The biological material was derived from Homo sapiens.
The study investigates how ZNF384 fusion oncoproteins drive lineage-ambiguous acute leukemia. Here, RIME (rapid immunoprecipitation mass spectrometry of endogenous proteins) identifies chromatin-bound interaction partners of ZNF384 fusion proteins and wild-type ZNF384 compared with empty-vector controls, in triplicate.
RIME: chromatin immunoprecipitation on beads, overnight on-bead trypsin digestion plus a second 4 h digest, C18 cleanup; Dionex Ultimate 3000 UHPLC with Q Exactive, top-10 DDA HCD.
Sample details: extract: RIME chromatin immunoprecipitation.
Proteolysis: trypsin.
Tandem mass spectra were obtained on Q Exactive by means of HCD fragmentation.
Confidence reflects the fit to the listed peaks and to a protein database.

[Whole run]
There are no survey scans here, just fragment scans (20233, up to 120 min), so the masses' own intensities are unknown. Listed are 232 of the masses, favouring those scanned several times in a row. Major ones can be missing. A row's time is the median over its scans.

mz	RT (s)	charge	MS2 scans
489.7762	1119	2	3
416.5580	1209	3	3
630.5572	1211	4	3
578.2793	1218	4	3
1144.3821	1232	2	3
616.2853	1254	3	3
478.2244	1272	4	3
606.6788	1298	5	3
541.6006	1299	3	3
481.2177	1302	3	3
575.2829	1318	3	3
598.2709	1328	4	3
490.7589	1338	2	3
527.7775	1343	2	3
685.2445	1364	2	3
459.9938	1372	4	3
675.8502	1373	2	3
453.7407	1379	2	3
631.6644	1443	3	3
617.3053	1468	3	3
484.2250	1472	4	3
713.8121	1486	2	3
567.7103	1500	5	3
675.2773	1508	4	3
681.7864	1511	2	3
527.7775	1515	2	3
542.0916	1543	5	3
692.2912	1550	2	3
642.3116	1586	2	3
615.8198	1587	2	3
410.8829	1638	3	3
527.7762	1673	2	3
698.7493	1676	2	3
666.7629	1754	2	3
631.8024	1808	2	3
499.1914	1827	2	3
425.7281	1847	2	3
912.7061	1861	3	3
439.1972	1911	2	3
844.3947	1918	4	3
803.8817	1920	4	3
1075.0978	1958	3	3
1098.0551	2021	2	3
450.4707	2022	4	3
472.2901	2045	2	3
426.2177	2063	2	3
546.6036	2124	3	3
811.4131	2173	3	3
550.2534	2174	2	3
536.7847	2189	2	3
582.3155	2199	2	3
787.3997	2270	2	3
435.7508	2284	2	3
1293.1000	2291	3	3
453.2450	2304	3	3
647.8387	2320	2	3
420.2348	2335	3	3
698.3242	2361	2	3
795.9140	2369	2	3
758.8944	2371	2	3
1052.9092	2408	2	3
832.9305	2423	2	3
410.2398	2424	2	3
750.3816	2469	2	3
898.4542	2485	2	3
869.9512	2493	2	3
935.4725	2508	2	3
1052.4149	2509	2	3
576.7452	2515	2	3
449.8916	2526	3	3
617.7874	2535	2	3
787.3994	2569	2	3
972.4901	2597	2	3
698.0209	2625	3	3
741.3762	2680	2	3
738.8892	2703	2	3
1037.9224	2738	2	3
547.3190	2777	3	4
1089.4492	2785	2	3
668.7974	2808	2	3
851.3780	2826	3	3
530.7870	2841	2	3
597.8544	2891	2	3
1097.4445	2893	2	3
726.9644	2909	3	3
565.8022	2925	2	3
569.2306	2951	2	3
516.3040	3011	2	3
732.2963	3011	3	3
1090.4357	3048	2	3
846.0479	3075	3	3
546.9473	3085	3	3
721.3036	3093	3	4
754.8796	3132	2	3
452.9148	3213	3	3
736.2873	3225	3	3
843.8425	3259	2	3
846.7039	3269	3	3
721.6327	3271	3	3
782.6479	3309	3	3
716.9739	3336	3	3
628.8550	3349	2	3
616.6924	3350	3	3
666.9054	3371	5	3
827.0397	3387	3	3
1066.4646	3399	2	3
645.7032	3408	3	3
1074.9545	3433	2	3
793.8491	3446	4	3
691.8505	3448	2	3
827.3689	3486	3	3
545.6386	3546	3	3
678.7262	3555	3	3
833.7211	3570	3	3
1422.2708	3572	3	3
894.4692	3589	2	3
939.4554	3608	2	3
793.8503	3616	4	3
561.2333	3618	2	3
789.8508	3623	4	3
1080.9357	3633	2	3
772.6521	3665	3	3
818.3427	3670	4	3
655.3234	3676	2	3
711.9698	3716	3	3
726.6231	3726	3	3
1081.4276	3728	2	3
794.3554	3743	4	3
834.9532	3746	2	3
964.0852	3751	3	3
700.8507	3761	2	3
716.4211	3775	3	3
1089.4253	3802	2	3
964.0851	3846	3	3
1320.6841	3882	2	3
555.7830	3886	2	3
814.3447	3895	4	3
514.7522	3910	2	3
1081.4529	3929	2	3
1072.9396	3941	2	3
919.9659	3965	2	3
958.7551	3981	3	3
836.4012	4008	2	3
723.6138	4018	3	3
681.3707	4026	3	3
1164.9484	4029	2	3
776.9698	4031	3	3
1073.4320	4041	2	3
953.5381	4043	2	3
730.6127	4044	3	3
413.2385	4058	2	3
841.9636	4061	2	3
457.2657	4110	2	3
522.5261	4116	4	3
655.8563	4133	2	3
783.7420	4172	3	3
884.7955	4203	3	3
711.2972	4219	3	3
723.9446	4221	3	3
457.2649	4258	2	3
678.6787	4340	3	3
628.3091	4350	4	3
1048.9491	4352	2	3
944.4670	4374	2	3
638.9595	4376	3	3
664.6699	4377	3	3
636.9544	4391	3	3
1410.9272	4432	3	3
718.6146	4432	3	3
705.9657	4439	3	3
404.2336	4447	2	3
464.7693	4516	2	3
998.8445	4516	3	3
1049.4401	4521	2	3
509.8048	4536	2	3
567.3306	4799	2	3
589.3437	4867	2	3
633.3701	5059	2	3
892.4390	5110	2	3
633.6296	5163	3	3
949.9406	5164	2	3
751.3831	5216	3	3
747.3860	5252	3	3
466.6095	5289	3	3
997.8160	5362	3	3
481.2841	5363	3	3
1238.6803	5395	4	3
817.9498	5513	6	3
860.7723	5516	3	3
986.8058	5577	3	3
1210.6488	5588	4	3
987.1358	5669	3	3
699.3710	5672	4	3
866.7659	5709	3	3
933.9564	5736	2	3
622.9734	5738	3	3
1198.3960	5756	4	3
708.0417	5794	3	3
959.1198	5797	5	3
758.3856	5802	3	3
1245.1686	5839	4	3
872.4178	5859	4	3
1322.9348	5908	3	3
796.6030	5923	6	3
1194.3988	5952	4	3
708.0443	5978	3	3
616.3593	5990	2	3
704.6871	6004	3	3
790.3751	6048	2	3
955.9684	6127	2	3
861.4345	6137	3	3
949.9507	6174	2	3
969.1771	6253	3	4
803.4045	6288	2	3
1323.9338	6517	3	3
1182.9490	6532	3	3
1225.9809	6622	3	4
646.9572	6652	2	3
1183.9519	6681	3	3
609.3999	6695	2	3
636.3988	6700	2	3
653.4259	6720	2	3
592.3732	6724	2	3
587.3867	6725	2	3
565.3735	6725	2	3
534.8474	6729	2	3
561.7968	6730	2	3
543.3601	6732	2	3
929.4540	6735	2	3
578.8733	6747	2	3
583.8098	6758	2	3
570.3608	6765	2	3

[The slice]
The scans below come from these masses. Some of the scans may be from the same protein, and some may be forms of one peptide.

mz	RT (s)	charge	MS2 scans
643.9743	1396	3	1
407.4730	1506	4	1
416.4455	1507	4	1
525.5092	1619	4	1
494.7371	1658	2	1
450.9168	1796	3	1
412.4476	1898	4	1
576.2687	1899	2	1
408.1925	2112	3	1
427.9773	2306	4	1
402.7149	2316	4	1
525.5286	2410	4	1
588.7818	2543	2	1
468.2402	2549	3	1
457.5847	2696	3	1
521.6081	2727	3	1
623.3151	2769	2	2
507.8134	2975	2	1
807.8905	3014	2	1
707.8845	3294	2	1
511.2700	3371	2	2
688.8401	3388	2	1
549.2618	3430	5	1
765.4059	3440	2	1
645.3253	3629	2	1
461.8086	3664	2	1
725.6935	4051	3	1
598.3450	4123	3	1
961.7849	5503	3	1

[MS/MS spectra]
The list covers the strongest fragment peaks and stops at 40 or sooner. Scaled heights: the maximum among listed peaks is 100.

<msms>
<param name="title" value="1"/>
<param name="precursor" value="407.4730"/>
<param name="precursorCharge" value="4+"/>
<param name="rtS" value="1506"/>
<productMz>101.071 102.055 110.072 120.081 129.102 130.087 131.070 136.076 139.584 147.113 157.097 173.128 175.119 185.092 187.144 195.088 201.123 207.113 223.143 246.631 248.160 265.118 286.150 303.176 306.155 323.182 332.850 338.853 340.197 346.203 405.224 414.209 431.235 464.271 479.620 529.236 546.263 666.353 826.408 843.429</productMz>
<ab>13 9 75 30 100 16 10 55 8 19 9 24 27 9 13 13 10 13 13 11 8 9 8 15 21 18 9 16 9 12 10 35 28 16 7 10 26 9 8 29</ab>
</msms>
Labelled peaks: 175.119 -> y1 | 303.176 -> y2 | 431.235 -> y3 | 546.263 -> y4 | 843.429 -> y7 | 323.182 -> b3 | 286.150 -> y2-NH3 | 414.209 -> y3-NH3 | 529.236 -> y4-NH3 | 265.118 -> y4-NH3^2 | 826.408 -> y7-NH3 | 306.155 -> b3-NH3 | 405.224 -> b4-NH3 | 246.631 -> b5-NH3^2 | 157.097 -> int PS-CO | 173.128 -> int SL-CO | 185.092 -> int PS | 195.088 -> int GH | 201.123 -> int SL | 101.071 -> immonium Q | 110.072 -> immonium H | 120.081 -> immonium F
Proposed sequence: KGHVSFKPSLDQQR
Certainty: 0.90
Other candidates: none found

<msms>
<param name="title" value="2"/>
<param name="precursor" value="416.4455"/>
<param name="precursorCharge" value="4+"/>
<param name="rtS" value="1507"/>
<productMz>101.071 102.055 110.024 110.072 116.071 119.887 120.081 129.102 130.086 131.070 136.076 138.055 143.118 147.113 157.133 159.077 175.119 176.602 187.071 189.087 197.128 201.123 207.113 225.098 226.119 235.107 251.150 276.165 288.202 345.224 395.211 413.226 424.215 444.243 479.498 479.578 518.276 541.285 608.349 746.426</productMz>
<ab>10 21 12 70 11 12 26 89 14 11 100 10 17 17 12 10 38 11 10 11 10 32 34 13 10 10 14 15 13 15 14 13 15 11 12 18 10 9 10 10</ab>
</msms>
Labelled peaks: 175.119 -> y1 | 424.215 -> y6^2 | 235.107 -> b2 | 207.113 -> a2 | 102.055 -> immonium E | 110.072 -> immonium H | 136.076 -> immonium Y
Proposed sequence: AYTSETYLM[Oxidation]KHM[Oxidation]R
Certainty: 0.45
Other candidates: TVSEHGERDWM[Oxidation]TAK [0.10]; none of these [0.45]
The fragments do not clearly separate these candidates.

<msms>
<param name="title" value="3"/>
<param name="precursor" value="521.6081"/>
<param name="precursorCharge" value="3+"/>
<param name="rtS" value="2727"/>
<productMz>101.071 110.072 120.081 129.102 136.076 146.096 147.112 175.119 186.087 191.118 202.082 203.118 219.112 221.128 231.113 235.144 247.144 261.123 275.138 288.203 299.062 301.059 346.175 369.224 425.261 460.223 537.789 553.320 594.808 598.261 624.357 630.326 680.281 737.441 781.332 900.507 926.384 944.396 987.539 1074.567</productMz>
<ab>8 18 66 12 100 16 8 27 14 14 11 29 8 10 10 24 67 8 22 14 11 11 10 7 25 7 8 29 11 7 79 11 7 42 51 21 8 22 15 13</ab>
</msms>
Labelled peaks: 175.119 -> y1 | 624.357 -> y5 | 737.441 -> y6 | 369.224 -> y6^2 | 900.507 -> y7 | 987.539 -> y8 | 219.112 -> b2 | 191.118 -> a2 | 202.082 -> int NS | 101.071 -> immonium Q | 110.072 -> immonium H | 120.081 -> immonium F | 136.076 -> immonium Y
Proposed sequence: AFNSRSYLIAHQR
Certainty: 0.85
Other candidates: none of these [0.15]

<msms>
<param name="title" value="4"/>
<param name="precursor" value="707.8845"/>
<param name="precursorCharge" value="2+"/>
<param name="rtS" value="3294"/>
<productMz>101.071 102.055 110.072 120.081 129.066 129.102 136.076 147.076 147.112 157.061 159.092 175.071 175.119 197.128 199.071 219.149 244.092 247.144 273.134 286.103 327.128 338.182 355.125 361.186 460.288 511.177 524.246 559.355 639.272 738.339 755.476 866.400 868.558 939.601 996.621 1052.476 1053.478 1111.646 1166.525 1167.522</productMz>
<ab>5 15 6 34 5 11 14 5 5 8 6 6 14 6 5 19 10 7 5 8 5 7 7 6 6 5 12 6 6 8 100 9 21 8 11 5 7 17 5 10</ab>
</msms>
Labelled peaks: 175.119 -> y1 | 460.288 -> y4 | 559.355 -> y5 | 755.476 -> y7 | 868.558 -> y8 | 939.601 -> y9 | 996.621 -> y10 | 1111.646 -> y11 | 175.071 -> b2 | 157.061 -> b2-H2O | 286.103 -> b3-H2O | 147.076 -> a2 | 101.071 -> int GA-CO | 129.066 -> int GA | 197.128 -> int PV | 244.092 -> int N[Deamidated]GA | 102.055 -> immonium E
Proposed sequence: SSEN[Deamidated]GALPVVSVVR
Certainty: 0.99
Other candidates: none found

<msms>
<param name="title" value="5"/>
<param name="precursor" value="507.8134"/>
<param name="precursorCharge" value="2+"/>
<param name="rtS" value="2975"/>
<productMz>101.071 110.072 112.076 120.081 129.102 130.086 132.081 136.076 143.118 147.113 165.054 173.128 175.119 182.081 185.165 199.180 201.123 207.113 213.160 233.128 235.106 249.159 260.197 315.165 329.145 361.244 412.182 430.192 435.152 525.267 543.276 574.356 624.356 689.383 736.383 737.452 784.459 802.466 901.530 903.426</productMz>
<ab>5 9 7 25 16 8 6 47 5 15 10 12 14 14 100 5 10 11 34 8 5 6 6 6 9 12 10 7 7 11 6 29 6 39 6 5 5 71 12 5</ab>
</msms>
Labelled peaks: 147.113 -> y1 | 260.197 -> y2 | 574.356 -> y5 | 689.383 -> y6 | 802.466 -> y7 | 213.160 -> b2 | 129.102 -> y1-H2O | 130.086 -> y1-NH3 | 784.459 -> y7-H2O | 185.165 -> a2 | 315.165 -> int GKE | 430.192 -> int DGKE
Proposed sequence: VLLDGKEIK
Certainty: 0.99
Other candidates: none found

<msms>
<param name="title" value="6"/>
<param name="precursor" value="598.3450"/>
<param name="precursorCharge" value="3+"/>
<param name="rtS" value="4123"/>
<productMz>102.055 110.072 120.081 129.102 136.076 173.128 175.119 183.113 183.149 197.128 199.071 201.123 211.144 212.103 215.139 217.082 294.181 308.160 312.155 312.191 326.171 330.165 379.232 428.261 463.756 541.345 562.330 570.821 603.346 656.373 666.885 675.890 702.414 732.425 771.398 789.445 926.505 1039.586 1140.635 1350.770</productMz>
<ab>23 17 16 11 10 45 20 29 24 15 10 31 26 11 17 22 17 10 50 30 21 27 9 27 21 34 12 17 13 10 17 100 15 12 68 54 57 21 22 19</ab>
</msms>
Labelled peaks: 175.119 -> y1 | 603.346 -> y5 | 702.414 -> y6 | 789.445 -> y7 | 926.505 -> y8 | 463.756 -> y8^2 | 1039.586 -> y9 | 1140.635 -> y10 | 570.821 -> y10^2 | 1350.770 -> y12 | 675.890 -> y12^2 | 732.425 -> y13^2 | 201.123 -> b2 | 330.165 -> b3 | 666.885 -> y12-H2O^2 | 183.113 -> b2-H2O | 312.155 -> b3-H2O | 173.128 -> a2 | 183.149 -> int IP-CO | 197.128 -> int LT-H2O | 199.071 -> int SE-H2O | 211.144 -> int IP | 215.139 -> int LT | 217.082 -> int SE | 294.181 -> int PLT-H2O | 312.191 -> int PLT | 562.330 -> int PLTLH | 102.055 -> immonium E | 110.072 -> immonium H
Proposed sequence: LSEIPLTLHSVSELVR
Certainty: 0.99
Other candidates: none found

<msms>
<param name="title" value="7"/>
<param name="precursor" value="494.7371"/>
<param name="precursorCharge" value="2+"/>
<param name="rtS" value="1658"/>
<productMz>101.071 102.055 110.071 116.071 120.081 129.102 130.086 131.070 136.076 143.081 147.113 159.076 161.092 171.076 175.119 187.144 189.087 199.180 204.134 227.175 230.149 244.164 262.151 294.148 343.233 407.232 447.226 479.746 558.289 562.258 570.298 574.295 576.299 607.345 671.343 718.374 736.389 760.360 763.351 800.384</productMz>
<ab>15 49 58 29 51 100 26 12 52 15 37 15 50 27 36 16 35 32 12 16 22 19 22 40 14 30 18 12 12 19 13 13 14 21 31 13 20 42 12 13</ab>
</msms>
Labelled peaks: 147.113 -> y1 | 294.148 -> y2 | 407.232 -> y3 | 570.298 -> y4 | 671.343 -> y5 | 800.384 -> y6 | 189.087 -> b2 | 129.102 -> y1-H2O | 130.086 -> y1-NH3 | 230.149 -> y2-CH4SO | 343.233 -> y3-CH4SO | 607.345 -> y5-CH4SO | 736.389 -> y6-CH4SO | 171.076 -> b2-H2O | 161.092 -> a2 | 102.055 -> immonium E | 136.076 -> immonium Y
Proposed sequence: TSETYLM[Oxidation]K
Certainty: 0.99
Other candidates: none found

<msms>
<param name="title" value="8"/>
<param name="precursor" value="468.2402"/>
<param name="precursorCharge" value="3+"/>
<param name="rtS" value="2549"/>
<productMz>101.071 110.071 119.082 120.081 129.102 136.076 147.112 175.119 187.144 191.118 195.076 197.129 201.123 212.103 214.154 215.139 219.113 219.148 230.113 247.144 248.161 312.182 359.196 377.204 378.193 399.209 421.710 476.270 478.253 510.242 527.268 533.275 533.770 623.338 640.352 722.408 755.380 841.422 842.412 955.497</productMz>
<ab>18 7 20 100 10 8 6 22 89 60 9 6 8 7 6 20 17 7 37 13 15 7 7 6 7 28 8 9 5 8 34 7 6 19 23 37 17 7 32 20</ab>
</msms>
Labelled peaks: 175.119 -> y1 | 312.182 -> y2 | 399.209 -> y3 | 527.268 -> y4 | 640.352 -> y5 | 755.380 -> y6 | 378.193 -> y6^2 | 842.412 -> y7 | 421.710 -> y7^2 | 955.497 -> y8 | 478.253 -> y8^2 | 219.113 -> b2 | 510.242 -> y4-NH3 | 533.275 -> y9-H2O^2 | 533.770 -> y9-NH3^2 | 191.118 -> a2 | 201.123 -> int LS | 212.103 -> int TQ-H2O | 230.113 -> int TQ | 101.071 -> immonium Q | 110.071 -> immonium H | 120.081 -> immonium F
Proposed sequence: AFTQLSN[Deamidated]LQSHR
Certainty: 0.99
Other candidates: none found

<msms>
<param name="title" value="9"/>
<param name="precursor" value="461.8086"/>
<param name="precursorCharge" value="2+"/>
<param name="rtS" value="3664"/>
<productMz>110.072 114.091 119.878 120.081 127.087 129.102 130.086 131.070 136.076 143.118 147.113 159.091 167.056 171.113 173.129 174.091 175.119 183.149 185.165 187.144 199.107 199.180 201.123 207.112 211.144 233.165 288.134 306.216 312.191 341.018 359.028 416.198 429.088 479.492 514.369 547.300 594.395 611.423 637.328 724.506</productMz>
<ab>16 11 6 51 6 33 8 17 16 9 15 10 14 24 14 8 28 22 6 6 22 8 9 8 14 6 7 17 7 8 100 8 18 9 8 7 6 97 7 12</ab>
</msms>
Labelled peaks: 175.119 -> y1 | 514.369 -> y4 | 611.423 -> y5 | 306.216 -> y5^2 | 724.506 -> y6 | 199.107 -> b2 | 312.191 -> b3 | 594.395 -> y5-NH3 | 171.113 -> a2
Proposed sequence: TPIPLLLR
Certainty: 0.99
Other candidates: none found

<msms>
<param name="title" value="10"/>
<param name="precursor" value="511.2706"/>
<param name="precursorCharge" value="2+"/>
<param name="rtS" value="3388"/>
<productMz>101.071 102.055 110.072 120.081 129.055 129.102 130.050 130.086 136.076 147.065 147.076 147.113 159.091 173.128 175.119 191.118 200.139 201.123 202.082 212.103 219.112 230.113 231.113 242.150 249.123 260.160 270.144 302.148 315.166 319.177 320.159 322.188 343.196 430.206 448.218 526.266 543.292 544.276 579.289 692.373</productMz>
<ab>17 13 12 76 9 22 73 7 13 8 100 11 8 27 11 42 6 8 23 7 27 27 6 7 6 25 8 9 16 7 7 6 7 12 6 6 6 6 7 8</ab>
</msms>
Labelled peaks: 147.076 -> y1 | 260.160 -> y2 | 219.112 -> b2 | 320.159 -> b3 | 448.218 -> b4 | 130.050 -> y1-NH3 | 242.150 -> y2-H2O | 302.148 -> b3-H2O | 430.206 -> b4-H2O | 543.292 -> b5-H2O | 544.276 -> b5-NH3 | 191.118 -> a2 | 173.128 -> int LS-CO | 201.123 -> int LS | 202.082 -> int SN | 212.103 -> int TQ-H2O | 230.113 -> int TQ | 231.113 -> int FT-H2O | 249.123 -> int FT | 315.166 -> int LSN | 343.196 -> int TQL | 101.071 -> immonium Q | 120.081 -> immonium F
Proposed sequence: AFTQLSNLQ
Certainty: 0.99
Other candidates: none found

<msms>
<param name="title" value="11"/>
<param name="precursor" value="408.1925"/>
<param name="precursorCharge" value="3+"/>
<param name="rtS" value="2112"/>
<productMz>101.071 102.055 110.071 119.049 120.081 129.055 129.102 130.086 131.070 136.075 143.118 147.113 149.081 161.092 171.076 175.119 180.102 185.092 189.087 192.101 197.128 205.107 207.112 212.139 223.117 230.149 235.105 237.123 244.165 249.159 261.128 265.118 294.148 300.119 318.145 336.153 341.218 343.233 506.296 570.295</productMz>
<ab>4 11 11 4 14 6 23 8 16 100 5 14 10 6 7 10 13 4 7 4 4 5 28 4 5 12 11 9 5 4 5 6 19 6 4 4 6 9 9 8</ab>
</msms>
Against scan 7, the neutral mass is about 234.10 Da heavier. The peaks in common include that scan's y1, y2 and y4.
Labelled peaks: 147.113 -> y1 | 294.148 -> y2 | 570.295 -> y4 | 235.105 -> b2 | 336.153 -> b3 | 129.102 -> y1-H2O | 130.086 -> y1-NH3 | 230.149 -> y2-CH4SO | 343.233 -> y3-CH4SO | 506.296 -> y4-CH4SO | 318.145 -> b3-H2O | 207.112 -> a2 | 161.092 -> int TS-CO | 171.076 -> int TS-H2O | 189.087 -> int TS | 237.123 -> int YT-CO | 261.128 -> int LM[Oxidation] | 265.118 -> int YT | 102.055 -> immonium E | 136.075 -> immonium Y
Proposed sequence: AYTSETYLM[Oxidation]K
Certainty: 0.99
Other candidates: none found

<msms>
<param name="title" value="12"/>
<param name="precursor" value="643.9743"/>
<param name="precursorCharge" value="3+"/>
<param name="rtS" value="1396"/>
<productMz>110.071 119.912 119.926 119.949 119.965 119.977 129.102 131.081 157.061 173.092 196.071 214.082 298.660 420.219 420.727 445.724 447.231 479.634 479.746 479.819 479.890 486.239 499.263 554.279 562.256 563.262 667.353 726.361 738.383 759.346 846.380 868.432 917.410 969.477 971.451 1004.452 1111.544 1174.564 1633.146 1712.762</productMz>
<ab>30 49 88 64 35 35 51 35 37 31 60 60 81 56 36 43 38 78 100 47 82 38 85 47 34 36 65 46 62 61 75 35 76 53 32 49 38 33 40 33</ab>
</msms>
Labelled peaks: 759.346 -> y7 | 846.380 -> y8 | 917.410 -> y9 | 1004.452 -> y10 | 499.263 -> b5 | 298.660 -> b6^2 | 667.353 -> b7 | 738.383 -> b8 | 420.219 -> b9^2 | 129.102 -> y1-H2O
Proposed sequence: RSPSAPAATSSASSSTSSYK
Certainty: 0.90
Other candidates: none found

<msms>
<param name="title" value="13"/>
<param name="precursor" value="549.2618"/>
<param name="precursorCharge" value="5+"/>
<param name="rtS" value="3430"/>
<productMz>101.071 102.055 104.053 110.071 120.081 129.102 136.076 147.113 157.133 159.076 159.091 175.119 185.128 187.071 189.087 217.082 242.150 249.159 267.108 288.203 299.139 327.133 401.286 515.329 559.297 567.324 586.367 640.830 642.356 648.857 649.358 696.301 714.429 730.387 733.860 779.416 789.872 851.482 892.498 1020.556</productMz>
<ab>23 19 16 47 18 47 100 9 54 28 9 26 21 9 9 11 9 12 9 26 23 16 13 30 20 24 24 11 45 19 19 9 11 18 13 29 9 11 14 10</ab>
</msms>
Labelled peaks: 175.119 -> y1 | 288.203 -> y2 | 401.286 -> y3 | 515.329 -> y4 | 586.367 -> y5 | 714.429 -> y6 | 851.482 -> y7 | 559.297 -> y9^2 | 640.830 -> y10^2 | 733.860 -> y12^2 | 187.071 -> b2 | 696.301 -> b12^2 | 789.872 -> y13-NH3^2 | 159.076 -> a2 | 189.087 -> int ES-CO | 217.082 -> int ES | 267.108 -> int HE | 101.071 -> immonium Q | 102.055 -> immonium E | 104.053 -> immonium M | 110.071 -> immonium H | 136.076 -> immonium Y
Proposed sequence: DAKDKLESEMEDAYHEHQANLLR
Certainty: 0.99
Other candidates: none found

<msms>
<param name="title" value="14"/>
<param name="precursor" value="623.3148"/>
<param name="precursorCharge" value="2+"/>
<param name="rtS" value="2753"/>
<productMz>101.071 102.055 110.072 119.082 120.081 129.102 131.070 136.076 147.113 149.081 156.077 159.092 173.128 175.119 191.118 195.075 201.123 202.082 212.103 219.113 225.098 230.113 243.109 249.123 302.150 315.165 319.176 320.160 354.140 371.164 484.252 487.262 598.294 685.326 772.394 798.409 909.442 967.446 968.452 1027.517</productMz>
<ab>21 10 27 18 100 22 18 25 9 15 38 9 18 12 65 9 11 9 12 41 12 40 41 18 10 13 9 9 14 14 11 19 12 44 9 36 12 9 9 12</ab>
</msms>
Compared with scan 10, this peptide measures about 224.09 Da heavier. Shared peaks include that scan's b2 and b3. Shifted by that mass: scan 10's y1 to 371.164 (y3 here), y2 to 484.252 (y4 here).
Labelled peaks: 156.077 -> y1 | 243.109 -> y2 | 371.164 -> y3 | 484.252 -> y4 | 598.294 -> y5 | 685.326 -> y6 | 798.409 -> y7 | 1027.517 -> y9 | 219.113 -> b2 | 320.160 -> b3 | 225.098 -> y2-H2O | 354.140 -> y3-NH3 | 909.442 -> y8-NH3 | 302.150 -> b3-H2O | 191.118 -> a2 | 173.128 -> int LS-CO | 201.123 -> int LS | 202.082 -> int SN | 212.103 -> int TQ-H2O | 230.113 -> int TQ | 249.123 -> int FT | 315.165 -> int LSN | 101.071 -> immonium Q | 110.072 -> immonium H | 120.081 -> immonium F
Proposed sequence: AFTQLSNLQSH
Certainty: 0.99
Other candidates: none found

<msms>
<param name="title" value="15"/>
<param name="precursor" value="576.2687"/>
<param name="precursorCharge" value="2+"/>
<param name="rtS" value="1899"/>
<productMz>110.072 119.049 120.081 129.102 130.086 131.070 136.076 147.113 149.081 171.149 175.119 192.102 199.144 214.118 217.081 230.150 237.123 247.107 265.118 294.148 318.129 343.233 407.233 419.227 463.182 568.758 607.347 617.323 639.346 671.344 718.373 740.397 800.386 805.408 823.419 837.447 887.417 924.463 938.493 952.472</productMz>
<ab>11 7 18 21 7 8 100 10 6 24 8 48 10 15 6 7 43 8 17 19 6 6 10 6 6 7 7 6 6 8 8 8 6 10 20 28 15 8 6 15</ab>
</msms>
Relative to scan 11, the neutral mass is about 71.03 Da lighter. The peaks in common include scan 11's y1 and y2. Moved by the same mass: scan 11's b3 to 265.118 (b2 here).
Labelled peaks: 147.113 -> y1 | 294.148 -> y2 | 407.233 -> y3 | 671.344 -> y5 | 800.386 -> y6 | 887.417 -> y7 | 265.118 -> b2 | 129.102 -> y1-H2O | 130.086 -> y1-NH3 | 230.150 -> y2-CH4SO | 343.233 -> y3-CH4SO | 607.347 -> y5-CH4SO | 823.419 -> y7-CH4SO | 924.463 -> y8-CH4SO | 247.107 -> b2-H2O | 463.182 -> b4-H2O | 237.123 -> a2 | 217.081 -> int SE | 318.129 -> int TSE | 136.076 -> immonium Y
Proposed sequence: YTSETYLM[Oxidation]K
Certainty: 0.99
Other candidates: none found

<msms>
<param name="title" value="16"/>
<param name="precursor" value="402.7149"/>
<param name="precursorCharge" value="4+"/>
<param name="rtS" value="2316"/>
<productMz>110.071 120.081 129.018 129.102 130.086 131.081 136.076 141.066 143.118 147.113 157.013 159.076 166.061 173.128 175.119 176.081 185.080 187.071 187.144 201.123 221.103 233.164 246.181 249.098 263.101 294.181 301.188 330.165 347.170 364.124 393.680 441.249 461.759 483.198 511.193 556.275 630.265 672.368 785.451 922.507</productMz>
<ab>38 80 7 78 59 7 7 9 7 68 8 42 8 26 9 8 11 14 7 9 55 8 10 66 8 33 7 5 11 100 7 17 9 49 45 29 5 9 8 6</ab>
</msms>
Labelled peaks: 147.113 -> y1 | 246.181 -> y2 | 672.368 -> y6 | 785.451 -> y7 | 922.507 -> y8 | 461.759 -> y8^2 | 187.071 -> b2 | 129.102 -> y1-H2O | 130.086 -> y1-NH3 | 159.076 -> a2 | 330.165 -> int SLE | 110.071 -> immonium H
Proposed sequence: DAASLEVHLSTHTVK
Certainty: 0.90
Other candidates: none found

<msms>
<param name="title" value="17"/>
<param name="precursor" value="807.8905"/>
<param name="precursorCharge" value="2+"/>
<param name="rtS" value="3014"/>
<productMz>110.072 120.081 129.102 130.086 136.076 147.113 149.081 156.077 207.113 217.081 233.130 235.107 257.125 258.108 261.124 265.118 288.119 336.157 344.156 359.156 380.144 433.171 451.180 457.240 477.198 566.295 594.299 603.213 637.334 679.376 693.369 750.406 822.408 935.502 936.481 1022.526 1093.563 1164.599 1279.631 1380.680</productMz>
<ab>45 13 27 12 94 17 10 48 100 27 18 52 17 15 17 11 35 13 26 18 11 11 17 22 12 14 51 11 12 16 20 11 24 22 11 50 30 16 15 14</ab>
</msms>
Labelled peaks: 156.077 -> y1 | 257.125 -> y2 | 344.156 -> y3 | 457.240 -> y4 | 594.299 -> y5 | 693.369 -> y6 | 822.408 -> y7 | 935.502 -> y8 | 1022.526 -> y9 | 1093.563 -> y10 | 1164.599 -> y11 | 1279.631 -> y12 | 1380.680 -> y13 | 235.107 -> b2 | 336.157 -> b3 | 451.180 -> b4 | 433.171 -> b4-H2O | 207.113 -> a2 | 217.081 -> int TD | 258.108 -> int DAA | 265.118 -> int YT | 288.119 -> int TDA | 359.156 -> int TDAA | 380.144 -> int YTD | 110.072 -> immonium H | 136.076 -> immonium Y
Proposed sequence: AYTDAASLEVHLSTH
Certainty: 0.99
Other candidates: none found

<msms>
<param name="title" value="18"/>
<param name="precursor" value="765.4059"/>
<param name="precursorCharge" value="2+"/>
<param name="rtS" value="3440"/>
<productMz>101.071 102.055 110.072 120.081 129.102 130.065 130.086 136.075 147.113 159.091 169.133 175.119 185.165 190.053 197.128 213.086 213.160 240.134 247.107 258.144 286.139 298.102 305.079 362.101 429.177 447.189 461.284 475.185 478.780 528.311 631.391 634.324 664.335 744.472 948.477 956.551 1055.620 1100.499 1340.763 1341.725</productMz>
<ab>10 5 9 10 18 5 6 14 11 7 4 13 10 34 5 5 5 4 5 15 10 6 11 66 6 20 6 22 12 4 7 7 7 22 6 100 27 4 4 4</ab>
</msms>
Labelled peaks: 175.119 -> y1 | 461.284 -> y4 | 631.391 -> y6 | 744.472 -> y7 | 956.551 -> y9 | 478.780 -> y9^2 | 1055.620 -> y10 | 528.311 -> y10^2 | 1340.763 -> y13 | 190.053 -> b1 | 305.079 -> b2 | 362.101 -> b3 | 475.185 -> b4 | 298.102 -> b3-CH4SO | 447.189 -> a4 | 169.133 -> int VP-CO | 185.165 -> int IV-CO | 197.128 -> int VP | 213.086 -> int PD | 213.160 -> int IV | 240.134 -> int VGT-H2O | 258.144 -> int VGT | 286.139 -> int DGI
Proposed sequence: [Acetyl]-M[Oxidation]DGIVPDIAVGTKR
Certainty: 0.99
Other candidates: none found

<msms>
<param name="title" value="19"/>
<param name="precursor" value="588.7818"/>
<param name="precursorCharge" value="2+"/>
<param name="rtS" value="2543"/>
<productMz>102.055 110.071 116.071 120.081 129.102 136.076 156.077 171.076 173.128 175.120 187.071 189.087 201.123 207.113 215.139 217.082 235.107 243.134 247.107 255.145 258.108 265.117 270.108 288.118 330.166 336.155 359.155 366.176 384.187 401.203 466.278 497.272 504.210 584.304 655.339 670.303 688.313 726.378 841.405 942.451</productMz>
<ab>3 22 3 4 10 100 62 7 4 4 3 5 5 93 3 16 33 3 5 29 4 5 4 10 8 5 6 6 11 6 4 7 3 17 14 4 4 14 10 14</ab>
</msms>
Against scan 17, this peptide measures about 438.22 Da lighter. The peaks in common include that scan's b2, b3 and y1. Shifted by that mass: scan 17's y6 to 255.145 (y2 here), y7 to 384.187 (y3 here), y8 to 497.272 (y4 here), y9 to 584.304 (y5 here), y10 to 655.339 (y6 here).
Labelled peaks: 156.077 -> y1 | 255.145 -> y2 | 384.187 -> y3 | 497.272 -> y4 | 584.304 -> y5 | 655.339 -> y6 | 726.378 -> y7 | 841.405 -> y8 | 942.451 -> y9 | 235.107 -> b2 | 336.155 -> b3 | 366.176 -> y3-H2O | 504.210 -> b5-H2O | 207.113 -> a2 | 173.128 -> int SL-CO | 187.071 -> int DA | 189.087 -> int TD-CO | 201.123 -> int SL | 215.139 -> int LE-CO | 217.082 -> int TD | 243.134 -> int LE | 247.107 -> int YT-H2O | 258.108 -> int DAA | 265.117 -> int YT | 270.108 -> int TDA-H2O | 288.118 -> int TDA | 330.166 -> int SLE | 359.155 -> int TDAA | 401.203 -> int ASLE | 102.055 -> immonium E | 110.071 -> immonium H | 136.076 -> immonium Y
Proposed sequence: AYTDAASLEVH
Certainty: 0.99
Other candidates: none found

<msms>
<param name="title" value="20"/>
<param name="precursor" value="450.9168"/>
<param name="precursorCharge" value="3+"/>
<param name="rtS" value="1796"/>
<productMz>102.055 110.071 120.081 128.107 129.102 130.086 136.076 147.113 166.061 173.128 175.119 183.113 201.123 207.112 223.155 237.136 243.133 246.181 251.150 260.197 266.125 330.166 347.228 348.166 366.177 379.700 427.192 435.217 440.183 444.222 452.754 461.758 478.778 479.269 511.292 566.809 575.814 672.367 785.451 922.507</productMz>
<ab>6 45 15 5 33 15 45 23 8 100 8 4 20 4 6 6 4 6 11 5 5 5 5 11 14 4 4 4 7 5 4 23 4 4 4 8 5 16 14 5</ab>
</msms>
Against scan 16, this peptide measures about 257.10 Da lighter. Recurring here: scan 16's y1, y2, y6, y7, y8 and y8^2.
Labelled peaks: 147.113 -> y1 | 246.181 -> y2 | 347.228 -> y3 | 672.367 -> y6 | 785.451 -> y7 | 922.507 -> y8 | 461.758 -> y8^2 | 511.292 -> y9^2 | 575.814 -> y10^2 | 201.123 -> b2 | 330.166 -> b3 | 129.102 -> y1-H2O | 130.086 -> y1-NH3 | 452.754 -> y8-H2O^2 | 566.809 -> y10-H2O^2 | 183.113 -> b2-H2O | 173.128 -> a2 | 223.155 -> int HL-CO | 237.136 -> int VH | 243.133 -> int LE | 251.150 -> int HL | 348.166 -> int EVH-H2O | 366.177 -> int EVH | 427.192 -> int STHT | 102.055 -> immonium E | 110.071 -> immonium H
Proposed sequence: SLEVHLSTHTVK
Certainty: 0.99
Other candidates: none found

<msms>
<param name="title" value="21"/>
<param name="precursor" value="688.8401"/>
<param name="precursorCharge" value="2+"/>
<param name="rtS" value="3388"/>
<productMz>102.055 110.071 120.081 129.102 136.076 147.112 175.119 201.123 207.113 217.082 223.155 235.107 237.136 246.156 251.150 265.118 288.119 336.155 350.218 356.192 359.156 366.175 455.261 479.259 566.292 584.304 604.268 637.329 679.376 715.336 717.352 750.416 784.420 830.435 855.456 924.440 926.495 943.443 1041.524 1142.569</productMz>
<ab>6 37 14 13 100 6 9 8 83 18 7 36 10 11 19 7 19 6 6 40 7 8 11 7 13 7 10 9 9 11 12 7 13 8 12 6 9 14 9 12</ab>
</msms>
Relative to scan 19, the neutral mass is about 200.12 Da heavier. Recurring here: that scan's b2 and b3. Shifted by that mass: that scan's y1 to 356.192 (y3 here), y2 to 455.261 (y4 here), y3 to 584.304 (y5 here), y5 to 784.420 (y7 here), y6 to 855.456 (y8 here).
Labelled peaks: 356.192 -> y3 | 455.261 -> y4 | 584.304 -> y5 | 784.420 -> y7 | 855.456 -> y8 | 926.495 -> y9 | 1041.524 -> y10 | 1142.569 -> y11 | 235.107 -> b2 | 336.155 -> b3 | 201.123 -> y2-H2O | 566.292 -> y5-H2O | 679.376 -> y6-H2O | 207.113 -> a2 | 217.082 -> int TD | 223.155 -> int HL-CO | 237.136 -> int VH | 251.150 -> int HL | 265.118 -> int YT | 288.119 -> int TDA | 350.218 -> int VHL | 359.156 -> int TDAA | 366.175 -> int EVH | 479.259 -> int LEVH | 102.055 -> immonium E | 110.071 -> immonium H | 136.076 -> immonium Y
Proposed sequence: AYTDAASLEVHLS
Certainty: 0.99
Other candidates: none found

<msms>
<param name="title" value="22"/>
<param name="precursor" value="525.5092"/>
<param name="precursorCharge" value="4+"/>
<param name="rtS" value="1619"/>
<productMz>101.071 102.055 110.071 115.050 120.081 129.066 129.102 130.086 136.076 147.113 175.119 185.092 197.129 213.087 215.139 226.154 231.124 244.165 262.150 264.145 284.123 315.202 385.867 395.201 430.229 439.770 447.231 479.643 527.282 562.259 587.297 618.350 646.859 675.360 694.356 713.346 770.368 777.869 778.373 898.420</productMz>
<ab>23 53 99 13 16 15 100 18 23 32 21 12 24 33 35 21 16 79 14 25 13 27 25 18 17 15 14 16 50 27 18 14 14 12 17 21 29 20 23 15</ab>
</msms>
Labelled peaks: 147.113 -> y1 | 244.165 -> y2 | 315.202 -> y3 | 430.229 -> y4 | 527.282 -> y5 | 264.145 -> y5^2 | 713.346 -> y7 | 770.368 -> y8 | 898.420 -> y10 | 129.102 -> y1-H2O | 130.086 -> y1-NH3 | 226.154 -> y2-H2O | 777.869 -> b15-H2O^2 | 102.055 -> a1 | 215.139 -> a2 | 115.050 -> int GG | 129.066 -> int GA | 185.092 -> int PD-CO | 213.087 -> int PD | 284.123 -> int GEP | 101.071 -> immonium Q | 110.071 -> immonium H | 778.373 -> b15-H2O^2 M+1
Proposed sequence: ELDKHQLEAHGAGGEPDAPK
Certainty: 0.90
Other candidates: none found

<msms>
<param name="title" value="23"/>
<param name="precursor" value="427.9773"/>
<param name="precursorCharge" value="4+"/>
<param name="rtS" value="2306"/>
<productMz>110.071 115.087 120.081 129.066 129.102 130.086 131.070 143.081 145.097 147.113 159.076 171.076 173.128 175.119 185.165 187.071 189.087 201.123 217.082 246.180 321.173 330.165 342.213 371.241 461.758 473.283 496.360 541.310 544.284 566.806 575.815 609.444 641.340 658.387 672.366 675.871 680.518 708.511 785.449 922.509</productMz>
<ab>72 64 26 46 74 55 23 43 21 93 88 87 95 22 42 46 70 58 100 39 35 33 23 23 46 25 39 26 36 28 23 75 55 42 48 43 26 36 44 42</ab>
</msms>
Relative to scan 16, this peptide measures about 101.05 Da heavier. Recurring here: scan 16's y1, y2, y6, y7, y8 and y8^2.
Labelled peaks: 147.113 -> y1 | 246.180 -> y2 | 672.366 -> y6 | 785.449 -> y7 | 922.509 -> y8 | 461.758 -> y8^2 | 575.815 -> y10^2 | 675.871 -> y12^2 | 217.082 -> b2 | 129.102 -> y1-H2O | 130.086 -> y1-NH3 | 566.806 -> y10-H2O^2 | 189.087 -> a2 | 330.165 -> int SLE | 110.071 -> immonium H
Proposed sequence: TDAASLEVHLSTHTVK
Certainty: 0.99
Other candidates: none found

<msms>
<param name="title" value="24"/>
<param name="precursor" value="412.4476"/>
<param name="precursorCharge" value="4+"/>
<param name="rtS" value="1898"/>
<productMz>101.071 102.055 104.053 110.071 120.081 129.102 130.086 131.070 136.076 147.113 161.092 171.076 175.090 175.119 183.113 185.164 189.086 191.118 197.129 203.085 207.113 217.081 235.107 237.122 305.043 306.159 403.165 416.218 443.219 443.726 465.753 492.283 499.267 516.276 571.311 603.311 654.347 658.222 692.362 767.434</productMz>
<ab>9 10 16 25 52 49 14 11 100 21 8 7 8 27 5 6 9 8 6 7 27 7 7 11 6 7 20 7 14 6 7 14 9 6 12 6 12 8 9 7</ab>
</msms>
Labelled peaks: 175.119 -> y1 | 306.159 -> y2 | 443.219 -> y3 | 571.311 -> y4 | 416.218 -> y6^2 | 235.107 -> b2 | 654.347 -> y5-CH4SO | 767.434 -> y6-CH4SO | 207.113 -> a2 | 161.092 -> int TS-CO | 171.076 -> int TS-H2O | 189.086 -> int TS | 217.081 -> int SE | 102.055 -> immonium E | 104.053 -> immonium M | 110.071 -> immonium H | 136.076 -> immonium Y
Proposed sequence: AYTSETYLM[Oxidation]KHMR
Certainty: 0.99
Other candidates: none found

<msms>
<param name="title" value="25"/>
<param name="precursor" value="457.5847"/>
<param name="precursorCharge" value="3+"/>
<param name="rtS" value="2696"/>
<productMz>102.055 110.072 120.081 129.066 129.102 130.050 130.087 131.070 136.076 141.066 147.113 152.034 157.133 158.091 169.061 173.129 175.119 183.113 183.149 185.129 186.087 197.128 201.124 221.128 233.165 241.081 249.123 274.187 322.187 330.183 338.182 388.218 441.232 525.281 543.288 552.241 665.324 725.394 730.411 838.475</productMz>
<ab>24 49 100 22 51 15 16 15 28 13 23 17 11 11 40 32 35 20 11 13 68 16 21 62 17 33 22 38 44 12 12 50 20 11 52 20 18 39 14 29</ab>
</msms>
Labelled peaks: 147.113 -> y1 | 388.218 -> y4 | 525.281 -> y5 | 725.394 -> y7 | 838.475 -> y8 | 186.087 -> b2 | 129.102 -> y1-H2O | 130.087 -> y1-NH3 | 169.061 -> b2-NH3 | 158.091 -> a2 | 338.182 -> int SIH | 110.072 -> immonium H | 120.081 -> immonium F
Proposed sequence: GQVTFLSIHPSGK
Certainty: 0.99
Other candidates: none found

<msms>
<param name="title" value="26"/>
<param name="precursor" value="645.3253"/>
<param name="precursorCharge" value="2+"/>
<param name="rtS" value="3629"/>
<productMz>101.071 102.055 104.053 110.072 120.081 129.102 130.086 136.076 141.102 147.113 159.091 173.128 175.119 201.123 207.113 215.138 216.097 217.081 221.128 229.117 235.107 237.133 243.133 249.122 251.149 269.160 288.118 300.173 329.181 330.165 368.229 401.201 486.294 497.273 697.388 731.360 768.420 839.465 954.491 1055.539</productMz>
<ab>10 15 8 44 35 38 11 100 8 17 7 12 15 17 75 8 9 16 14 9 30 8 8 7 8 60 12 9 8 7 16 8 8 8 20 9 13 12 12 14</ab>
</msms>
Compared with scan 21, the neutral mass is about 87.03 Da lighter. Recurring here: that scan's b2. Moved by the same mass: scan 21's y3 to 269.160 (y2 here), y4 to 368.229 (y3 here), y5 to 497.273 (y4 here), y7 to 697.388 (y6 here), y8 to 768.420 (y7 here).
Labelled peaks: 269.160 -> y2 | 368.229 -> y3 | 497.273 -> y4 | 697.388 -> y6 | 768.420 -> y7 | 839.465 -> y8 | 954.491 -> y9 | 1055.539 -> y10 | 235.107 -> b2 | 251.149 -> y2-H2O | 207.113 -> a2 | 173.128 -> int SL-CO | 201.123 -> int SL | 215.138 -> int LE-CO | 217.081 -> int TD | 229.117 -> int EV | 237.133 -> int VH | 243.133 -> int LE | 288.118 -> int TDA | 330.165 -> int SLE | 401.201 -> int ASLE | 102.055 -> immonium E | 110.072 -> immonium H | 136.076 -> immonium Y
Proposed sequence: AYTDAASLEVHL
Certainty: 0.99
Other candidates: none found

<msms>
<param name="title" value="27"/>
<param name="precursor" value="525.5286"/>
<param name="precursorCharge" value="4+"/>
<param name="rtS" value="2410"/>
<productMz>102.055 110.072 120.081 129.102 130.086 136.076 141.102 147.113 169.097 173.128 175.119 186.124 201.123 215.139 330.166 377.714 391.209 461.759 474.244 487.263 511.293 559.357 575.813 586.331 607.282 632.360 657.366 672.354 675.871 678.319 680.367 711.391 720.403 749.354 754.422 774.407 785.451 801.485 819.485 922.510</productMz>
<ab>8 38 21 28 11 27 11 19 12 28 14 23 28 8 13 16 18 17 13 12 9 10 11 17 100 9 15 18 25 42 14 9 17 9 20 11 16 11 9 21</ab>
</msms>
Relative to scan 23, the neutral mass is about 390.21 Da heavier. Shared peaks include that scan's y1, y7, y8, y8^2, y10^2 and y12^2. Shifted by that mass: scan 23's b2 to 607.282 (b5 here).
Labelled peaks: 147.113 -> y1 | 785.451 -> y7 | 922.510 -> y8 | 461.759 -> y8^2 | 511.293 -> y9^2 | 575.813 -> y10^2 | 632.360 -> y11^2 | 675.871 -> y12^2 | 711.391 -> y13^2 | 391.209 -> b3 | 607.282 -> b5 | 678.319 -> b6 | 749.354 -> b7 | 129.102 -> y1-H2O | 130.086 -> y1-NH3 | 474.244 -> b4-H2O | 173.128 -> int SL-CO | 201.123 -> int SL | 330.166 -> int SLE | 102.055 -> immonium E | 110.072 -> immonium H | 136.076 -> immonium Y
Proposed sequence: RAYTDAASLEVHLSTHTVK
Certainty: 0.99
Other candidates: none found

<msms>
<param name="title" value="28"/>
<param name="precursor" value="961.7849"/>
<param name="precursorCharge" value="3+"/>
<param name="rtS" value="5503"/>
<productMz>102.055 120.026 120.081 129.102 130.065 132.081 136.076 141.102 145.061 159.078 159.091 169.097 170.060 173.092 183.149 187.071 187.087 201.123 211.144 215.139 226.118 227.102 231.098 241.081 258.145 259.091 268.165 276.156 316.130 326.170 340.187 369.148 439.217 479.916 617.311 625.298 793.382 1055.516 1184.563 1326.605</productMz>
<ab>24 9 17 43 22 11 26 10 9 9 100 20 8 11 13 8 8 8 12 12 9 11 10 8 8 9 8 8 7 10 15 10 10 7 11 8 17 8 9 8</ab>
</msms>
Labelled peaks: 276.156 -> y2 | 439.217 -> y3 | 625.298 -> y4 | 793.382 -> y6 | 1055.516 -> y17^2 | 1184.563 -> y19^2 | 129.102 -> y1-H2O | 258.145 -> y2-H2O | 102.055 -> a1 | 173.092 -> a2 | 141.102 -> int PA-CO | 169.097 -> int PA | 231.098 -> int EE-CO | 241.081 -> int EE-H2O | 259.091 -> int EE | 316.130 -> int WE | 120.081 -> immonium F | 136.076 -> immonium Y | 159.091 -> immonium W
Proposed sequence: EAWEEEQ[Deamidated]EVAELLKEEFPAWYEK
Certainty: 0.55
Other candidates: EAWEEEQEVAELLKEEFPAWYEK selected as M+1 [0.20]; none of these [0.25]
Either deamidation, or the instrument picked a heavier isotope.

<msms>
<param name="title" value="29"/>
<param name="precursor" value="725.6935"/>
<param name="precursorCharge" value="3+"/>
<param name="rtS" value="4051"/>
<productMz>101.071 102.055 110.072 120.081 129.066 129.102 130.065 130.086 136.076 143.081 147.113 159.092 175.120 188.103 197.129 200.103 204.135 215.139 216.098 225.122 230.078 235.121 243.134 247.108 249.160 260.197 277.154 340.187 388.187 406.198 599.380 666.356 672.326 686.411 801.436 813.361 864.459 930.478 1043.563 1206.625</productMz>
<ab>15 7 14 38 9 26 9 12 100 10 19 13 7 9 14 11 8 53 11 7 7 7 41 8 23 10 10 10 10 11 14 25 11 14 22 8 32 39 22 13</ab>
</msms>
Labelled peaks: 147.113 -> y1 | 204.135 -> y2 | 666.356 -> y6 | 864.459 -> y8 | 216.098 -> b2 | 129.102 -> y1-H2O | 130.086 -> y1-NH3 | 188.103 -> a2 | 101.071 -> immonium Q | 110.072 -> immonium H | 120.081 -> immonium F
Proposed sequence: NTN[Deamidated]GSQFFITTVPTPHLDGK
Certainty: 0.80
Other candidates: none of these [0.20]

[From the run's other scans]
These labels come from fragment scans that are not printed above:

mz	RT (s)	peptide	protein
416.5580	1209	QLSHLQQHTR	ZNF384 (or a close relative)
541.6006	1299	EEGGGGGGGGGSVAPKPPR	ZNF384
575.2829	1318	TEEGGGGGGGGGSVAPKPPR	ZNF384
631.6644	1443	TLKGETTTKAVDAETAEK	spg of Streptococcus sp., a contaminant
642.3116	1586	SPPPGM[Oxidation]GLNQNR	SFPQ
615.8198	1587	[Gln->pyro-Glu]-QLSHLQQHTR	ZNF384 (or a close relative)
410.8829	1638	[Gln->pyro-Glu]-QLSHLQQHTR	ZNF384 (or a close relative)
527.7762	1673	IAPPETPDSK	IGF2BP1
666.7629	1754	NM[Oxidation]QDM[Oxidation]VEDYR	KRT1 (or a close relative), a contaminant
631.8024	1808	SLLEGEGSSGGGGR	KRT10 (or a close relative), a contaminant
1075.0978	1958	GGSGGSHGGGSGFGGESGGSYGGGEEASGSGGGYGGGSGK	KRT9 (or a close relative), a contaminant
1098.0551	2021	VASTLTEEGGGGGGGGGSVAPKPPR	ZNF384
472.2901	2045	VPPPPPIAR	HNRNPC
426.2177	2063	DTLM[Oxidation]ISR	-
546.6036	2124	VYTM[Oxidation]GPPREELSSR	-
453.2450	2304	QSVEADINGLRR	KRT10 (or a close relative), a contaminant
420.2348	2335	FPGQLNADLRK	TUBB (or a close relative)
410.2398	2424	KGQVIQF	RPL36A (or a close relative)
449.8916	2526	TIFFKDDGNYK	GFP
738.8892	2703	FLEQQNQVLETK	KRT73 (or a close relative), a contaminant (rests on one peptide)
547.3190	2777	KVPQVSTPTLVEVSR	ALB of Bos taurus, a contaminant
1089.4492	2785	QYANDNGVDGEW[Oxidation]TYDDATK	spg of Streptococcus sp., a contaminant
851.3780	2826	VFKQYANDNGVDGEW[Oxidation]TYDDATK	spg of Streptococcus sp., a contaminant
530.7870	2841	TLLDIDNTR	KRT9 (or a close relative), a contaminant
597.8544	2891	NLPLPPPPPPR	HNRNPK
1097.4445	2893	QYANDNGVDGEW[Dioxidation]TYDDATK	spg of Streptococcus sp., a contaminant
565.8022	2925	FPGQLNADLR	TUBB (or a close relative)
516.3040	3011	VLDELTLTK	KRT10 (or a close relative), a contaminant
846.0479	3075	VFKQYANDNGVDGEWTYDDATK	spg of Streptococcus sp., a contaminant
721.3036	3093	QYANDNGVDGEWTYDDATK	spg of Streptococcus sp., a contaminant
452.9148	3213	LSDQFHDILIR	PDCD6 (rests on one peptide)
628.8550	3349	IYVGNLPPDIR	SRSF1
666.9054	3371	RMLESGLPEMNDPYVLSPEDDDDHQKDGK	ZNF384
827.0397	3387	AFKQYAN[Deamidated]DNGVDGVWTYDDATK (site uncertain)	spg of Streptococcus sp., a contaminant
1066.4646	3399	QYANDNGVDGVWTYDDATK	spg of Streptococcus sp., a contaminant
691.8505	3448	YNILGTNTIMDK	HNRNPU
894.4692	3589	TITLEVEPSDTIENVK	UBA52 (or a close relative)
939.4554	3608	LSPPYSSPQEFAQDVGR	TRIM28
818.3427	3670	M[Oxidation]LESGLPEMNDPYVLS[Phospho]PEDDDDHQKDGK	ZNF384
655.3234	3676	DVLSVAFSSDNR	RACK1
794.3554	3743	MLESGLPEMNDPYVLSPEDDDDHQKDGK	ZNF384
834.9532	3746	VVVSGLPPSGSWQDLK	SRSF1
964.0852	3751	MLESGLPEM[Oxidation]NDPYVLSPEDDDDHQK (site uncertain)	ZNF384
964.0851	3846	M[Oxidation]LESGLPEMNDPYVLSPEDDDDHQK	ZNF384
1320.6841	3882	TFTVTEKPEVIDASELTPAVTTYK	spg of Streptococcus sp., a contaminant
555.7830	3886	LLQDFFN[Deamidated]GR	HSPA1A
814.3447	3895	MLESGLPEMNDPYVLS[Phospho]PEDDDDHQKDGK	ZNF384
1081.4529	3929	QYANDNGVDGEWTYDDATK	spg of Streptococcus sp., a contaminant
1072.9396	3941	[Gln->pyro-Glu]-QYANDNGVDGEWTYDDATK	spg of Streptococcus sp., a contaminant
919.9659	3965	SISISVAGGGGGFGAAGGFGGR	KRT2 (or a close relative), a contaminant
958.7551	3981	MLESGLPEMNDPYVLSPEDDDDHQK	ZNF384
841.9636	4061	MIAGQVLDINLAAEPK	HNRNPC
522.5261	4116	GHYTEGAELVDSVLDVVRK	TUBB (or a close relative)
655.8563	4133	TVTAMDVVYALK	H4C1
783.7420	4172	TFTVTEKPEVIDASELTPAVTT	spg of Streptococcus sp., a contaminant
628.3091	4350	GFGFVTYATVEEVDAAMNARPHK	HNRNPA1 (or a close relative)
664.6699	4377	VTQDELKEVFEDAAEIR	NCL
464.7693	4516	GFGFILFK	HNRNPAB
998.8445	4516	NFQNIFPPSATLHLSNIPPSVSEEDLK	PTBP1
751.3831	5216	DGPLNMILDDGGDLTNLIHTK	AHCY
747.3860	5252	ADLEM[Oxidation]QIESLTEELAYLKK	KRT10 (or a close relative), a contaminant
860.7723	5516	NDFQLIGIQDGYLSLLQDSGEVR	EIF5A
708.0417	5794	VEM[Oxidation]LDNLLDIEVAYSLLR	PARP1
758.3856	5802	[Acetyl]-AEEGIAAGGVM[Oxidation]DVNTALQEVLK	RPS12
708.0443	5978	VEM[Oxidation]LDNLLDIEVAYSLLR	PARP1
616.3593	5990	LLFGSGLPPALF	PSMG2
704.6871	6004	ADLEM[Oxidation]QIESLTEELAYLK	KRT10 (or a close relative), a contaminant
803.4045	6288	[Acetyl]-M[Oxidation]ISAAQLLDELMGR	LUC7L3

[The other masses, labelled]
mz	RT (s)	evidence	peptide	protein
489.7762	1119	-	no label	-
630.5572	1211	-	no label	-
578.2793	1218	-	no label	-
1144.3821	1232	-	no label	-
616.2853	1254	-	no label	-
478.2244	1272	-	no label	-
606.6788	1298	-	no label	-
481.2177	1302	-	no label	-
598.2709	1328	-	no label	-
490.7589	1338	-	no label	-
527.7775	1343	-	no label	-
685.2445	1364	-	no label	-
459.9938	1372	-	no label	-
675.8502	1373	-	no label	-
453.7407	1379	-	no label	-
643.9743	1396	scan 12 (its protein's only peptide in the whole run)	RSPSAPAATSSASSSTSSYK	LRRC41 (rests on one peptide)
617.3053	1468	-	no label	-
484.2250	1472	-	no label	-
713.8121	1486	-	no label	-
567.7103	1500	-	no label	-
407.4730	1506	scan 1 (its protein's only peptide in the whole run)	KGHVSFKPSLDQQR	ITIH3 (rests on one peptide)
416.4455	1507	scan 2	AYTSETYLM[Oxidation]KHM[Oxidation]R (only a guess)	ZNF384, if the peptide is right
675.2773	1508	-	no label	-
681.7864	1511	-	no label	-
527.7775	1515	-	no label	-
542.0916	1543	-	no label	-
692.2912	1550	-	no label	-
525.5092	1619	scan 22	ELDKHQLEAHGAGGEPDAPK	ZBTB40
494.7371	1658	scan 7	TSETYLM[Oxidation]K	ZNF384 (or a close relative)
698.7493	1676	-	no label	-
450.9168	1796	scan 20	SLEVHLSTHTVK	ZNF384
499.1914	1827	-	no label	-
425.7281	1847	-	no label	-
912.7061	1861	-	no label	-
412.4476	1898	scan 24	AYTSETYLM[Oxidation]KHMR	ZNF384
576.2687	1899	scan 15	YTSETYLM[Oxidation]K	ZNF384 (or a close relative)
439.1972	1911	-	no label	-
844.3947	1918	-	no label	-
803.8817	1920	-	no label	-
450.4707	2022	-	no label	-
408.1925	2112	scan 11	AYTSETYLM[Oxidation]K	ZNF384 (or a close relative)
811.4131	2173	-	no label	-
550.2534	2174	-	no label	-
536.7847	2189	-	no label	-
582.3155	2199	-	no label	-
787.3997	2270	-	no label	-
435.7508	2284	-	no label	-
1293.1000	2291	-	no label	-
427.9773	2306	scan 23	TDAASLEVHLSTHTVK	ZNF384
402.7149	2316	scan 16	DAASLEVHLSTHTVK	ZNF384
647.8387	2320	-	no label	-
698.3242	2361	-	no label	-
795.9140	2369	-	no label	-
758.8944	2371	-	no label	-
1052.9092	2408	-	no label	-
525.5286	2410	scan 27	RAYTDAASLEVHLSTHTVK	ZNF384
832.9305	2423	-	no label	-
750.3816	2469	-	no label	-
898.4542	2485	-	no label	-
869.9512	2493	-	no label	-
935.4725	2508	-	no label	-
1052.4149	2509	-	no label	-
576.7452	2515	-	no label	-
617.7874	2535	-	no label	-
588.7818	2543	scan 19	AYTDAASLEVH	ZNF384
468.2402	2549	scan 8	AFTQLSN[Deamidated]LQSHR	ZNF384
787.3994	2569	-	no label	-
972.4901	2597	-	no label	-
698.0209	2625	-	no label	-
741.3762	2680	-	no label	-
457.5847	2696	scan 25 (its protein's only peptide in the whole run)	GQVTFLSIHPSGK	PAK1IP1 (rests on one peptide)
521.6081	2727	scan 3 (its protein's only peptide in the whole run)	AFNSRSYLIAHQR	ZNF267 (rests on one peptide)
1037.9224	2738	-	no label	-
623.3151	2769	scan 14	AFTQLSNLQSH	ZNF384 (or a close relative)
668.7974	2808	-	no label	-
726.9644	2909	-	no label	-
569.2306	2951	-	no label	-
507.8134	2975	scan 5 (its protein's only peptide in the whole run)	VLLDGKEIK	ABCB1 (rests on one peptide)
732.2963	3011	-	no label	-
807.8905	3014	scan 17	AYTDAASLEVHLSTH	ZNF384
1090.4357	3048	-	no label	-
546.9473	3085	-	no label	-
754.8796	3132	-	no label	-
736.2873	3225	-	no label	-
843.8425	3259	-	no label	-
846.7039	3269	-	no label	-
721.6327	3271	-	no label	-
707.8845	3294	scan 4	SSEN[Deamidated]GALPVVSVVR	EXOSC1
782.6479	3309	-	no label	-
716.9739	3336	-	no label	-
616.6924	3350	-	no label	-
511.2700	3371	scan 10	AFTQLSNLQ	ZNF384 (or a close relative)
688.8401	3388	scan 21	AYTDAASLEVHLS	ZNF384
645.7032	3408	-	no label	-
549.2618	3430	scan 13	DAKDKLESEMEDAYHEHQANLLR	SFPQ
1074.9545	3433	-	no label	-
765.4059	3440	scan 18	[Acetyl]-M[Oxidation]DGIVPDIAVGTKR	PTBP1
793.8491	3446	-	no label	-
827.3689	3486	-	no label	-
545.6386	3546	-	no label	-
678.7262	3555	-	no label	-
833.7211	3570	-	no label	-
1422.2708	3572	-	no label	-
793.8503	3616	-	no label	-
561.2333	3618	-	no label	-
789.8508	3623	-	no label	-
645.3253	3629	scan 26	AYTDAASLEVHL	ZNF384
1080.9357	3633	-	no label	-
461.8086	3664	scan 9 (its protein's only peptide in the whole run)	TPIPLLLR	SRCAP (rests on one peptide)
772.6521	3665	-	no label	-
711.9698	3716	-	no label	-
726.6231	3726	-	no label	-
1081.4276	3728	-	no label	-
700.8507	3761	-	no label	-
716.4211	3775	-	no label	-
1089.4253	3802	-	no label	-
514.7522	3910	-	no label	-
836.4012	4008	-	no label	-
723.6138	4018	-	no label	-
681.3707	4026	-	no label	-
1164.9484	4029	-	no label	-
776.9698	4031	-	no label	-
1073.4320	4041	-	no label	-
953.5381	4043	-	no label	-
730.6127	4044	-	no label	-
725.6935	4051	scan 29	NTN[Deamidated]GSQFFITTVPTPHLDGK (uncertain)	PPID, if the peptide is right
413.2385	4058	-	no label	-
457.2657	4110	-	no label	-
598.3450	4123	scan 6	LSEIPLTLHSVSELVR	BAZ1B
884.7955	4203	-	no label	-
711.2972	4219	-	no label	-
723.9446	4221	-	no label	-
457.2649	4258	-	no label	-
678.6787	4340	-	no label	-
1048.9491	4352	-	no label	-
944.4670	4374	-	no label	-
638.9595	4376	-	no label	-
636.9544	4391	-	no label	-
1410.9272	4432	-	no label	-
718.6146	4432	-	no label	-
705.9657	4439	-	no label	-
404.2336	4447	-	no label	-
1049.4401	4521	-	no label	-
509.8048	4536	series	probably an ethoxylated polymer, one of a series with steps of C2H4O	-
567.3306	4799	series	probably an ethoxylated polymer, one of a series with steps of C2H4O	-
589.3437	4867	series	probably an ethoxylated polymer, one of a series with steps of C2H4O	-
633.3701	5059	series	probably an ethoxylated polymer, one of a series with steps of C2H4O	-
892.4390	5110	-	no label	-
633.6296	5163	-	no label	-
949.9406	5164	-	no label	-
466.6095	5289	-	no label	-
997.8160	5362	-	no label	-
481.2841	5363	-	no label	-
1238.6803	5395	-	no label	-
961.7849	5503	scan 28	EAWEEEQ[Deamidated]EVAELLKEEFPAWYEK (uncertain)	BAZ1B, if the peptide is right
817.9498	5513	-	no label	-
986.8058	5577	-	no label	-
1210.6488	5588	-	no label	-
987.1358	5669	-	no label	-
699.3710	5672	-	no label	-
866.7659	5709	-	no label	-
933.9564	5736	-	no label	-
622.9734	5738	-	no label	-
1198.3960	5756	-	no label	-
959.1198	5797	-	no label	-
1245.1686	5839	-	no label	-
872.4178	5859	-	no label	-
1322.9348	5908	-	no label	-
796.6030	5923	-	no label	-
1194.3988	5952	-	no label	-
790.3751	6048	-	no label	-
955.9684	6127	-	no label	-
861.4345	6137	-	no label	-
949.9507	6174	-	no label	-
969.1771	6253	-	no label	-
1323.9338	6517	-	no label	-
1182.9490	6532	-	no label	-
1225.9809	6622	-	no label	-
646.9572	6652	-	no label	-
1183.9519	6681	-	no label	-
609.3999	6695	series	probably an ethoxylated polymer, one of a series with steps of C2H4O	-
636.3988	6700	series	probably an ethoxylated polymer, one of a series with steps of C2H4O	-
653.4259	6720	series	probably an ethoxylated polymer, one of a series with steps of C2H4O	-
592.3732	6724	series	probably an ethoxylated polymer, one of a series with steps of C2H4O	-
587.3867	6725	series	probably an ethoxylated polymer, one of a series with steps of C2H4O	-
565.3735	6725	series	probably an ethoxylated polymer, one of a series with steps of C2H4O	-
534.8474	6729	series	probably an ethoxylated polymer, one of a series with steps of C2H4O	-
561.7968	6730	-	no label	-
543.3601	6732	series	probably an ethoxylated polymer, one of a series with steps of C2H4O	-
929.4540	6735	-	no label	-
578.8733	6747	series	probably an ethoxylated polymer, one of a series with steps of C2H4O	-
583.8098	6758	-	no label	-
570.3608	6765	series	probably an ethoxylated polymer, one of a series with steps of C2H4O	-

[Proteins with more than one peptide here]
- Scans 7, 8, 10, 11, 14, 15, 16, 17, 19, 20, 21, 23, 24, 26 and 27: 15 peptides of Zinc finger protein 384 (ZNF384, Q8TF68). These scans cover residues 383-394, 410-428 and 441-453 of its 577 residues. 5 of the peptides could also come from a close relative. Scan 2 may belong here too.